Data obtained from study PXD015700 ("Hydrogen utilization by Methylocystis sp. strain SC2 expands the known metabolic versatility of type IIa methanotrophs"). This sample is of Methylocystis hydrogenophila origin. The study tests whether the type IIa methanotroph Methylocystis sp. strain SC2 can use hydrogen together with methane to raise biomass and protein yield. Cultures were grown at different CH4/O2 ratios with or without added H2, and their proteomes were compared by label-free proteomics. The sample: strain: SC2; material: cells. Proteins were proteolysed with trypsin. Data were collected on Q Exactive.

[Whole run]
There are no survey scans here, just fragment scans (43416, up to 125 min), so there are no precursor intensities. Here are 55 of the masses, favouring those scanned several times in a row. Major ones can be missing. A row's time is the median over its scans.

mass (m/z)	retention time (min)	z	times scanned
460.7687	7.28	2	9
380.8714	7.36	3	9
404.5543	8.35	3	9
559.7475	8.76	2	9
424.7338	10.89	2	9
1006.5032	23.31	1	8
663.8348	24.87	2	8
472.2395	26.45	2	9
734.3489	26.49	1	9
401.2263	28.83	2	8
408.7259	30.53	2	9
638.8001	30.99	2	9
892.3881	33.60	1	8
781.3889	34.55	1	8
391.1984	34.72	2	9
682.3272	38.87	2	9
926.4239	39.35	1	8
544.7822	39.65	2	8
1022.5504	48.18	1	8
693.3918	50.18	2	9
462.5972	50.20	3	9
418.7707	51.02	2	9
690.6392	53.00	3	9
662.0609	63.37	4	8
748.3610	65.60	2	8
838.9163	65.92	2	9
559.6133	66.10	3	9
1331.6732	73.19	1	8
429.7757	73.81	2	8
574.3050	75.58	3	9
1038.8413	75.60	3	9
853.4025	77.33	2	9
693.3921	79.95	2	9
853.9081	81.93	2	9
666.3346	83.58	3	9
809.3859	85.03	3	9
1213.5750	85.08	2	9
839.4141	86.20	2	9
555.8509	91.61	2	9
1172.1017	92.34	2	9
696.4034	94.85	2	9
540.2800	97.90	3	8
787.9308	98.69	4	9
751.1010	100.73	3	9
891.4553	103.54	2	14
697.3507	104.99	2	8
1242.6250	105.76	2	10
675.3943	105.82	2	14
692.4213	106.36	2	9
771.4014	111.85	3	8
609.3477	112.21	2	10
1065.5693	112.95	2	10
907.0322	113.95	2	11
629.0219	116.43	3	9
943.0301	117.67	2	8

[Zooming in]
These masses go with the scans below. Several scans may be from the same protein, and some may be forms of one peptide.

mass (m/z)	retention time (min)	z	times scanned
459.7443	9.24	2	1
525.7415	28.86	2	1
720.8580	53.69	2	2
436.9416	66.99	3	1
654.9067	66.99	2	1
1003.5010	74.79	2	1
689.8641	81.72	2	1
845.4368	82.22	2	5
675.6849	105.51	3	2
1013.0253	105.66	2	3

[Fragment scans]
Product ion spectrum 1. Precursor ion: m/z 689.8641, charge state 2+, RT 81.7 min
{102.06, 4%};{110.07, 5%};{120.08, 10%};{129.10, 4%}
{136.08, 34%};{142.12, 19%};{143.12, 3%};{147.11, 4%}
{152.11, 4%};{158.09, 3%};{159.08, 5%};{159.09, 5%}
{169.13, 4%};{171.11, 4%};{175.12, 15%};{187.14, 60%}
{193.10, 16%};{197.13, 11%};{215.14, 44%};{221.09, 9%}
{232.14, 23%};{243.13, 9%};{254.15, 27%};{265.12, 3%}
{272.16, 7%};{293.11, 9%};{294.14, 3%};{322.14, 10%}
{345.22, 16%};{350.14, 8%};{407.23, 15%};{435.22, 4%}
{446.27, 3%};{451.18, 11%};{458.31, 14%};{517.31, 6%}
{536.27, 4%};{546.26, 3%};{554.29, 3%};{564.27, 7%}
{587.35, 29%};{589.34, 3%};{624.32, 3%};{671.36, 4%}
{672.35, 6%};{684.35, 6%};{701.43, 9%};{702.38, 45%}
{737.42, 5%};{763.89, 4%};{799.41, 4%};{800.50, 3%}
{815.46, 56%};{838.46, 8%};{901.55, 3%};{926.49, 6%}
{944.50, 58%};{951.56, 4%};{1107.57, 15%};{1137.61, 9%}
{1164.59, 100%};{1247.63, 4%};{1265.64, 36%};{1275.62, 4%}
Likeliest peptide: ITGYELDEIIGR, 99%
Peak assignments:
175.12 → y1
232.14 → y2
345.22 → y3
458.31 → y4
587.35 → y5
702.38 → y6
815.46 → y7
944.50 → y8
1107.57 → y9
554.29 → y9²⁺
1164.59 → y10
1265.64 → y11
215.14 → b2
272.16 → b3
435.22 → b4
564.27 → b5
158.09 → y1-NH3
926.49 → y8-H2O
1247.63 → y11-H2O
624.32 → y11-H2O²⁺
197.13 → b2-H2O
254.15 → b3-H2O
546.26 → b5-H2O
187.14 → a2
407.23 → a4
536.27 → a5
143.12 → internal IG-CO
159.08 → internal TG
171.11 → internal IG
193.10 → internal GY-CO
221.09 → internal GY
265.12 → internal YE-CO
293.11 → internal YE
322.14 → internal TGY
350.14 → internal GYE
451.18 → internal TGYE
102.06 → imm(E)
136.08 → imm(Y)
Probable second peptide in the scan: LEGELTGGVYTLK (2+, m/z 690.37): y1 147.11, b2 243.13, y7 737.42, y8 838.46, y9 951.56, y11 1137.61

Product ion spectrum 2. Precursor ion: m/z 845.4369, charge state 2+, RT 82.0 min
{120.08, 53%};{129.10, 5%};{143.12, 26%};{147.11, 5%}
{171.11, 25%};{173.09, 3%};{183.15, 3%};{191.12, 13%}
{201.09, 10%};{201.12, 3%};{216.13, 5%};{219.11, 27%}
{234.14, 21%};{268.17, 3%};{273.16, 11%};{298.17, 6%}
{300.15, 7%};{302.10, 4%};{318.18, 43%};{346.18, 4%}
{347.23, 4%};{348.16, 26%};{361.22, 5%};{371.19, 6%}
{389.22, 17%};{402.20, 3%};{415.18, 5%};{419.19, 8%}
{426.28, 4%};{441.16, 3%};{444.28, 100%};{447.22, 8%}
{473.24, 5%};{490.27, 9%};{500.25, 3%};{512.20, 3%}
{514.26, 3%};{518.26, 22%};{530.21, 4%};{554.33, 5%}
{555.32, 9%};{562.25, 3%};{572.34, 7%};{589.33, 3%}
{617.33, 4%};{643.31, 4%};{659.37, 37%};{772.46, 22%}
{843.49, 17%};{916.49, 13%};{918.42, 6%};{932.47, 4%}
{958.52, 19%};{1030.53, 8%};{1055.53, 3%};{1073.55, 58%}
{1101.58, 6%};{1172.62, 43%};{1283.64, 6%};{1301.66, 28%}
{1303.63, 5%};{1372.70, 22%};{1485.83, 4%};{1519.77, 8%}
Likeliest peptide: AVFAEVDDALSQPLSK, 99%
Peak assignments:
147.11 → y1
234.14 → y2
347.23 → y3
444.28 → y4
572.34 → y5
659.37 → y6
772.46 → y7
843.49 → y8
958.52 → y9
1073.55 → y10
1172.62 → y11
1301.66 → y12
1372.70 → y13
1519.77 → y14
171.11 → b2
318.18 → b3
389.22 → b4
518.26 → b5
617.33 → b6
918.42 → b9
129.10 → y1-H2O
216.13 → y2-H2O
554.33 → y5-H2O
555.32 → y5-NH3
1055.53 → y10-H2O
1283.64 → y12-H2O
500.25 → b5-H2O
143.12 → a2
361.22 → a4
490.27 → a5
589.33 → a6
173.09 → internal AE-CO
191.12 → internal FA-CO
201.09 → internal AE
201.12 → internal LS
219.11 → internal FA
298.17 → internal PLS
300.15 → internal AEV
302.10 → internal DDA
348.16 → internal FAE
415.18 → internal AEVD
447.22 → internal VFAE
120.08 → imm(F)

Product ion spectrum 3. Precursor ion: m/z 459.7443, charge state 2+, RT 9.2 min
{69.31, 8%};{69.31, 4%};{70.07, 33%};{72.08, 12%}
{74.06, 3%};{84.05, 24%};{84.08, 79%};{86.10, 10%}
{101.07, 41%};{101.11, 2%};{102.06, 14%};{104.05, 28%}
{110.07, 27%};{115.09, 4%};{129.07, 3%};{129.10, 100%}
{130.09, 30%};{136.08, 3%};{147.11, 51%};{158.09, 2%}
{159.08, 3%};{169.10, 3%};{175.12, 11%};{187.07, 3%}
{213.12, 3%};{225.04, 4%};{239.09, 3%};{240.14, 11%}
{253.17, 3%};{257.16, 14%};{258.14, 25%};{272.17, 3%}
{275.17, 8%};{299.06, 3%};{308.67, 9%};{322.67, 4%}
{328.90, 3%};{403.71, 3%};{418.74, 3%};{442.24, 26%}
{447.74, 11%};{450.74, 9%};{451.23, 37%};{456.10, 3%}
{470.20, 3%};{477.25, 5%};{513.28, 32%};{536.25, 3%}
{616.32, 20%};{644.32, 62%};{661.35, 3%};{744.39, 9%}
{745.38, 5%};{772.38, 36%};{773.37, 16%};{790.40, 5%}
Likeliest peptide: IRGDAMQK, 55%
Peak assignments:
147.11 → y1
275.17 → y2
477.25 → y4
442.24 → b4
513.28 → b5
644.32 → b6
322.67 → b6²⁺
772.38 → b7
129.10 → y1-H2O
130.09 → y1-NH3
257.16 → y2-H2O
258.14 → y2-NH3
253.17 → b2-NH3
616.32 → a6
450.74 → prec-H2O²⁺
451.23 → prec-NH3²⁺
159.08 → internal DA-CO
187.07 → internal DA
84.05 → imm(Q-NH3)
84.08 → imm(K-NH3)
86.10 → imm(L/I)
101.07 → imm(Q)
101.11 → imm(K)
104.05 → imm(M)

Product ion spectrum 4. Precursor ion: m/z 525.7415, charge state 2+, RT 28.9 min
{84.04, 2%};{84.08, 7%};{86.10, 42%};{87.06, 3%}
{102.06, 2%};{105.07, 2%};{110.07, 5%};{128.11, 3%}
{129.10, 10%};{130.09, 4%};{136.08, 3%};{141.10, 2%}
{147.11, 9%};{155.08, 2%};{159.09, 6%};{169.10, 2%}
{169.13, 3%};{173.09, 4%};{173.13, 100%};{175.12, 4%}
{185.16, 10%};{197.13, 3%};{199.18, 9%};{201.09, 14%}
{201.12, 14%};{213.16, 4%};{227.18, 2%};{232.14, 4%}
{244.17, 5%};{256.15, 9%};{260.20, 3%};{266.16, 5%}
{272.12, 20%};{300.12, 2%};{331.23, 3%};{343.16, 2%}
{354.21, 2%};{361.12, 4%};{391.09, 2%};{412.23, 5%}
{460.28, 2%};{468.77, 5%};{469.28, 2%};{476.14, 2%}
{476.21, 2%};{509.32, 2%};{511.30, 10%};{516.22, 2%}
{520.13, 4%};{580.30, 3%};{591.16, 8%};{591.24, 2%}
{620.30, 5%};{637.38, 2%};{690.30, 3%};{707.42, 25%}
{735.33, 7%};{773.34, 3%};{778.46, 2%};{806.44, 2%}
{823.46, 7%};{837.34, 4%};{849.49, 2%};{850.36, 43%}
Likeliest peptide: SIDDC(+57.02)EAIK, 99%
Peak assignments:
147.11 → y1
260.20 → y2
331.23 → y3
460.28 → y4
620.30 → y5
735.33 → y6
850.36 → y7
201.12 → b2
129.10 → y1-H2O
130.09 → y1-NH3
173.13 → a2
201.09 → internal EA
361.12 → internal C(+57.02)EA
391.09 → internal DDC(+57.02)
476.14 → internal DC(+57.02)EA
520.13 → internal DDC(+57.02)E
84.04 → imm(E-H2O)
84.08 → imm(K-NH3)
86.10 → imm(L/I)
102.06 → imm(E)

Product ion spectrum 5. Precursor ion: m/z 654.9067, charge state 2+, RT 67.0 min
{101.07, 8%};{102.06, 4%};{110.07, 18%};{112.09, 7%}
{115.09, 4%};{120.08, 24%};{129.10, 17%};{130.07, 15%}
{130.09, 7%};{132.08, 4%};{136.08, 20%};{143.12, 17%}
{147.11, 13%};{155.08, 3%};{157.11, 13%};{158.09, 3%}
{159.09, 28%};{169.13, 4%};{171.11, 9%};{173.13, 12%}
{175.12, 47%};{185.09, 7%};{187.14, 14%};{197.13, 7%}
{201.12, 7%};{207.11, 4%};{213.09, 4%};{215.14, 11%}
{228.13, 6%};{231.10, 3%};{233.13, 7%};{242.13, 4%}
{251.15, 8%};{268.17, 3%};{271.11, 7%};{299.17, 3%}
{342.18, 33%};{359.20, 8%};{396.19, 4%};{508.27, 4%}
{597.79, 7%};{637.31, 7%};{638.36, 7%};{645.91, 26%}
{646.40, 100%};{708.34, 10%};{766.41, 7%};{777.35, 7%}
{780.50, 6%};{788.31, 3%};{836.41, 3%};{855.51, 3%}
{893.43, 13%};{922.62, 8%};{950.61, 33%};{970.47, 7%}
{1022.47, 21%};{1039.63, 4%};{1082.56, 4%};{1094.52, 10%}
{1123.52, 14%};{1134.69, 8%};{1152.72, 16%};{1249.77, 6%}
Likeliest peptide: RLALQVVGLPSR, 99%
Peak assignments:
175.12 → y1
359.20 → y3
855.51 → y8
1039.63 → y10
1152.72 → y11
780.50 → b7
950.61 → b9
1134.69 → b11
157.11 → y1-H2O
158.09 → y1-NH3
342.18 → y3-NH3
922.62 → a9
645.91 → prec-H2O²⁺
646.40 → prec-NH3²⁺
268.17 → internal GLP
101.07 → imm(Q)
112.09 → imm(R-NH3)

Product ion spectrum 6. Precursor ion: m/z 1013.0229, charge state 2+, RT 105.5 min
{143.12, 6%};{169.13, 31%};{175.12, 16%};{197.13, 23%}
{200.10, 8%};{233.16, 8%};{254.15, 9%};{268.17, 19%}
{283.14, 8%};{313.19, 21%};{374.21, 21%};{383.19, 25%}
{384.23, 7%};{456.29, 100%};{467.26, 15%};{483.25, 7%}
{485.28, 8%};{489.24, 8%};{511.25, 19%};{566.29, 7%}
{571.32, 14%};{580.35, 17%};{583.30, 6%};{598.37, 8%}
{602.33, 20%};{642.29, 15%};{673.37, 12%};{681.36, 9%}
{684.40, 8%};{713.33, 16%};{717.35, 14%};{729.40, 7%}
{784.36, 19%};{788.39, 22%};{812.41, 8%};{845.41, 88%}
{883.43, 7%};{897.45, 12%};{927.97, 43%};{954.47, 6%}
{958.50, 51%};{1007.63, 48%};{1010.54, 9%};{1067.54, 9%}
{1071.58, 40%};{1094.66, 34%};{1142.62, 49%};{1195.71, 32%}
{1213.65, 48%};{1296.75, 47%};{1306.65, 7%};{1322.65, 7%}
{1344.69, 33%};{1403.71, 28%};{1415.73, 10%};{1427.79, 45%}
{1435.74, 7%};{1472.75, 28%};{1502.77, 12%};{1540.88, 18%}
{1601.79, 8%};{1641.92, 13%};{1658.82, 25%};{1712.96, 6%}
Likeliest peptide: AVPVGEGAMAALLGADLDQAR, 99%
Peak assignments:
175.12 → y1
374.21 → y3
489.24 → y4
602.33 → y5
717.35 → y6
788.39 → y7
845.41 → y8
958.50 → y9
1071.58 → y10
1142.62 → y11
1213.65 → y12
1344.69 → y13
1415.73 → y14
1472.75 → y15
1601.79 → y16
1658.82 → y17
927.97 → y19²⁺
268.17 → b3
681.36 → b8
883.43 → b10
954.47 → b11
143.12 → a2
169.13 → internal VP-CO
197.13 → internal VP
200.10 → internal QA
254.15 → internal PVG
383.19 → internal PVGE
511.25 → internal PVGEGA

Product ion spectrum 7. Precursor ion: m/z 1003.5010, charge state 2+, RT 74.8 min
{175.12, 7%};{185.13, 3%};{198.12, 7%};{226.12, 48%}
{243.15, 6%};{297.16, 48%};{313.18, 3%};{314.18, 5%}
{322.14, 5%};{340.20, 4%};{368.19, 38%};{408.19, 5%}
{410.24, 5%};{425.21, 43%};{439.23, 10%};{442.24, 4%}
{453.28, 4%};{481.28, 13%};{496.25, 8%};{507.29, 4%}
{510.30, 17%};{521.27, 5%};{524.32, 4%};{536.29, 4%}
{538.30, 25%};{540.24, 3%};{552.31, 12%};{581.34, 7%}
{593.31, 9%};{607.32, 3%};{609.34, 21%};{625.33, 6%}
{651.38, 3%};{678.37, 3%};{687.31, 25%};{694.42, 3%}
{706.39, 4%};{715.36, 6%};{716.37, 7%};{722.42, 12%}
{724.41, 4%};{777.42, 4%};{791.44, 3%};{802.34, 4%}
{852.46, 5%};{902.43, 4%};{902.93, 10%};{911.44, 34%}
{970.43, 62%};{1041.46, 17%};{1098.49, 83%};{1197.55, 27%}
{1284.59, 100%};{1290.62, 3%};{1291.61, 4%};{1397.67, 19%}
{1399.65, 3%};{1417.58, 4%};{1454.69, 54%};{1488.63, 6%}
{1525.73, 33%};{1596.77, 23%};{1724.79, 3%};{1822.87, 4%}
Likeliest peptide: not identified

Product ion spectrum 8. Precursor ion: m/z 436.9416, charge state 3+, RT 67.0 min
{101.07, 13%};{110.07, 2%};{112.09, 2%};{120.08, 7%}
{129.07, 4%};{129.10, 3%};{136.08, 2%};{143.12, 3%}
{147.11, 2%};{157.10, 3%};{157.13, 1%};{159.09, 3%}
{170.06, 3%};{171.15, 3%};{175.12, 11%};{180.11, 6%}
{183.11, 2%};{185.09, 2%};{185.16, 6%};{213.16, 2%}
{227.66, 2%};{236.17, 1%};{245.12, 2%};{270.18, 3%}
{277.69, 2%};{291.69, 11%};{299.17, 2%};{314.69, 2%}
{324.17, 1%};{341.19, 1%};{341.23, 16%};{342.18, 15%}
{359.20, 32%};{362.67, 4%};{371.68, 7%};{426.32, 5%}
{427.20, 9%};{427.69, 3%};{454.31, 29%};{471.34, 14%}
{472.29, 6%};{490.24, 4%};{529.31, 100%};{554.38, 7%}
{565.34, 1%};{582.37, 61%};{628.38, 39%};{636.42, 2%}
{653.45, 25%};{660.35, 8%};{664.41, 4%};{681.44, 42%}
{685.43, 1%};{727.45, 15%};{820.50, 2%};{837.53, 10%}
Likeliest peptide: RLALQVVGLPSR, 99%
Peak assignments:
175.12 → y1
359.20 → y3
180.11 → y3²⁺
472.29 → y4
529.31 → y5
628.38 → y6
314.69 → y6²⁺
727.45 → y7
341.23 → b3
454.31 → b4
227.66 → b4²⁺
582.37 → b5
291.69 → b5²⁺
681.44 → b6
837.53 → b8
245.12 → y2-NH3
341.19 → y3-H2O
342.18 → y3-NH3
565.34 → b5-NH3
664.41 → b6-NH3
820.50 → b8-NH3
426.32 → a4
554.38 → a5
653.45 → a6
129.10 → internal VG-CO
157.10 → internal VG
185.09 → internal PS
270.18 → internal VGL
101.07 → imm(Q)
112.09 → imm(R-NH3)

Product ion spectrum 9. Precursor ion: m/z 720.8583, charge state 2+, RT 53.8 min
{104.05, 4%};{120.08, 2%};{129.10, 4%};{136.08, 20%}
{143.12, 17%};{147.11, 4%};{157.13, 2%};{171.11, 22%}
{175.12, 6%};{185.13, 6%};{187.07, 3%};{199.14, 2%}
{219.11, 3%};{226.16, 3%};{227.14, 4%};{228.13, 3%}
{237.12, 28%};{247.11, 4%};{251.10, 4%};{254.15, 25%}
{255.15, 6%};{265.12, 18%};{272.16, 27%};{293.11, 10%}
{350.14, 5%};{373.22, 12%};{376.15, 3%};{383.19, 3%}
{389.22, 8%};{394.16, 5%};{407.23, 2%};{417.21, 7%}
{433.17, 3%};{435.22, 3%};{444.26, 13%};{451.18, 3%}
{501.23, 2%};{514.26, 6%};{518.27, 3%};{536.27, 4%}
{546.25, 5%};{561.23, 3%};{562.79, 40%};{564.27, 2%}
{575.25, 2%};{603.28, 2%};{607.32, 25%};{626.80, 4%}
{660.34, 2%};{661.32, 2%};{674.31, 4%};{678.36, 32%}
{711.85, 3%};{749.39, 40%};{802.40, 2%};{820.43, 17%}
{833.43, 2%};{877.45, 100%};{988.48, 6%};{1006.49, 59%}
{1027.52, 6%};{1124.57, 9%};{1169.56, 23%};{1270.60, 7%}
Likeliest peptide: GLTYEGAAAYATPR, 99%
Peak assignments:
175.12 → y1
373.22 → y3
444.26 → y4
607.32 → y5
678.36 → y6
749.39 → y7
820.43 → y8
877.45 → y9
1006.49 → y10
1270.60 → y12
171.11 → b2
272.16 → b3
435.22 → b4
564.27 → b5
1169.56 → b12
255.15 → y2-NH3
660.34 → y6-H2O
661.32 → y6-NH3
988.48 → y10-H2O
626.80 → y12-H2O²⁺
254.15 → b3-H2O
417.21 → b4-H2O
546.25 → b5-H2O
603.28 → b6-H2O
674.31 → b7-H2O
143.12 → a2
407.23 → a4
536.27 → a5
711.85 → prec-H2O²⁺
187.07 → internal EG
237.12 → internal TY-CO
247.11 → internal TY-H2O
265.12 → internal TY
293.11 → internal YE
350.14 → internal YEG
376.15 → internal TYE-H2O
394.16 → internal TYE
451.18 → internal TYEG
136.08 → imm(Y)

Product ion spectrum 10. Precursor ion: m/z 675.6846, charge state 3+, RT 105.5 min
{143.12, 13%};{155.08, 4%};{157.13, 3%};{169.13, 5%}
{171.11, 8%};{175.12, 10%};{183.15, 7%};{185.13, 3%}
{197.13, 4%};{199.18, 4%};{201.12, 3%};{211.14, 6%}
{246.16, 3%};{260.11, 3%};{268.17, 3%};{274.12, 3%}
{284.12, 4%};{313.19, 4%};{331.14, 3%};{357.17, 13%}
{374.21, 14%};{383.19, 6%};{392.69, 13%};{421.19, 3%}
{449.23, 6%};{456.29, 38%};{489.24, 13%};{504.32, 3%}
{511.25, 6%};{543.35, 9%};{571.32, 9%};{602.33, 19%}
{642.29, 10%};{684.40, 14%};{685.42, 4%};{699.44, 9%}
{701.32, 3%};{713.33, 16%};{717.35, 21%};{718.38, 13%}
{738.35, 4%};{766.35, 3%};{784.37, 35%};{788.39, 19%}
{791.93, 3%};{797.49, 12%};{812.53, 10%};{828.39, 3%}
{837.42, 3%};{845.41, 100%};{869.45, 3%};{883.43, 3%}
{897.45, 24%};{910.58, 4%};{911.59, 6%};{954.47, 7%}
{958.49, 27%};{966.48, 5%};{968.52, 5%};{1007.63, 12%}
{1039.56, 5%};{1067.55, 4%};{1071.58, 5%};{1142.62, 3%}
The same neutral mass as scan 6, in a different charge state and at about the same time. Shared peaks include that scan's y4, y5, y6, y7, y8, y9, y10 and y11.
Likeliest peptide: AVPVGEGAMAALLGADLDQAR, 99%
Peak assignments:
175.12 → y1
246.16 → y2
374.21 → y3
489.24 → y4
602.33 → y5
717.35 → y6
788.39 → y7
845.41 → y8
958.49 → y9
1071.58 → y10
1142.62 → y11
171.11 → b2
268.17 → b3
883.43 → b10
954.47 → b11
1067.55 → b12
143.12 → a2
1039.56 → a12
157.13 → internal AL-CO
169.13 → internal VP-CO
185.13 → internal AL
197.13 → internal VP
260.11 → internal GAM
331.14 → internal GAMA
383.19 → internal PVGE
511.25 → internal PVGEGA

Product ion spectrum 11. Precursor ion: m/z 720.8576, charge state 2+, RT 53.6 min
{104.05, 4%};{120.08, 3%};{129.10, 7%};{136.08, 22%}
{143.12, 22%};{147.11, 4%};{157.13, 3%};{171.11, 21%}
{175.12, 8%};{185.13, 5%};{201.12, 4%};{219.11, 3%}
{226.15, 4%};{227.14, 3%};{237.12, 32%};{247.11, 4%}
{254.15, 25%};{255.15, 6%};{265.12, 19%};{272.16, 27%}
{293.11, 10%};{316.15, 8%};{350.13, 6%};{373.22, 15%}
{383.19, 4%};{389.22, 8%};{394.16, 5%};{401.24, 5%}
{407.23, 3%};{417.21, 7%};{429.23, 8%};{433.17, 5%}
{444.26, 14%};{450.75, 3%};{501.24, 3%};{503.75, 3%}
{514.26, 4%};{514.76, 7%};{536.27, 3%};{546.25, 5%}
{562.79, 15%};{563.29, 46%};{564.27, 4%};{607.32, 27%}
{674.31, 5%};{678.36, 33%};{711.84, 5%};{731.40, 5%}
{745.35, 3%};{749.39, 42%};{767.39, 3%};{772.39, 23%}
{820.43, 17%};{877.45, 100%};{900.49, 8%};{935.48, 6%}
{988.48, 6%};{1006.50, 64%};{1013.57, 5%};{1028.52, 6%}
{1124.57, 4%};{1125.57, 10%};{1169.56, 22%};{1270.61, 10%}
The same precursor as scan 9 and at about the same time. The peaks in common include that scan's y4, y5, y6, y7, y8, y9, y10 and y12.
Likeliest peptide: GLTYEGAAAYATPR, 99%
Peak assignments:
175.12 → y1
373.22 → y3
444.26 → y4
607.32 → y5
678.36 → y6
749.39 → y7
820.43 → y8
877.45 → y9
1006.50 → y10
503.75 → y10²⁺
1270.61 → y12
171.11 → b2
272.16 → b3
1169.56 → b12
255.15 → y2-NH3
988.48 → y10-H2O
254.15 → b3-H2O
417.21 → b4-H2O
546.25 → b5-H2O
674.31 → b7-H2O
745.35 → b8-H2O
143.12 → a2
237.12 → internal TY-CO
247.11 → internal TY-H2O
265.12 → internal TY
293.11 → internal YE
350.13 → internal YEG
394.16 → internal TYE
136.08 → imm(Y)

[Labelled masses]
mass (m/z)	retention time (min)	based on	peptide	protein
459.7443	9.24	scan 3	IRGDAMQK (uncertain)	fabD, if the peptide is right
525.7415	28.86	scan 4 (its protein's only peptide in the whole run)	SIDDC(+57.02)EAIK	Uncharacterized protein (A0A3G8M1V7) (rests on one peptide)
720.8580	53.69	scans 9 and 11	GLTYEGAAAYATPR	glyS
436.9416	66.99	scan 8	RLALQVVGLPSR	glyS
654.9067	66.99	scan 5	RLALQVVGLPSR	glyS
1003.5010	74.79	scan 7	not assigned	-
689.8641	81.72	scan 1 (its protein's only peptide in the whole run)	ITGYELDEIIGR	Helix-turn-helix domain-containing protein (A0ABX6EDK0) (rests on one peptide)
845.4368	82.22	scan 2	AVFAEVDDALSQPLSK	fabD
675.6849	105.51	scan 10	AVPVGEGAMAALLGADLDQAR	fabD
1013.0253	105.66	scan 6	AVPVGEGAMAALLGADLDQAR	fabD

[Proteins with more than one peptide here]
- Scans 2, 6 and 10: 2 peptides of Malonyl CoA-acyl carrier protein transacylase (fabD, A0ABX6EHK7, Methylocystis rosea). These scans cover residues 30-45 and 127-147 of its 315 residues. Scan 3 may belong here too.
- Scans 5, 8, 9 and 11: 2 peptides of Glycine--tRNA ligase beta subunit (glyS, A0A3G8M4K5, Methylocystis rosea). These scans cover residues 37-62 of its 751 residues.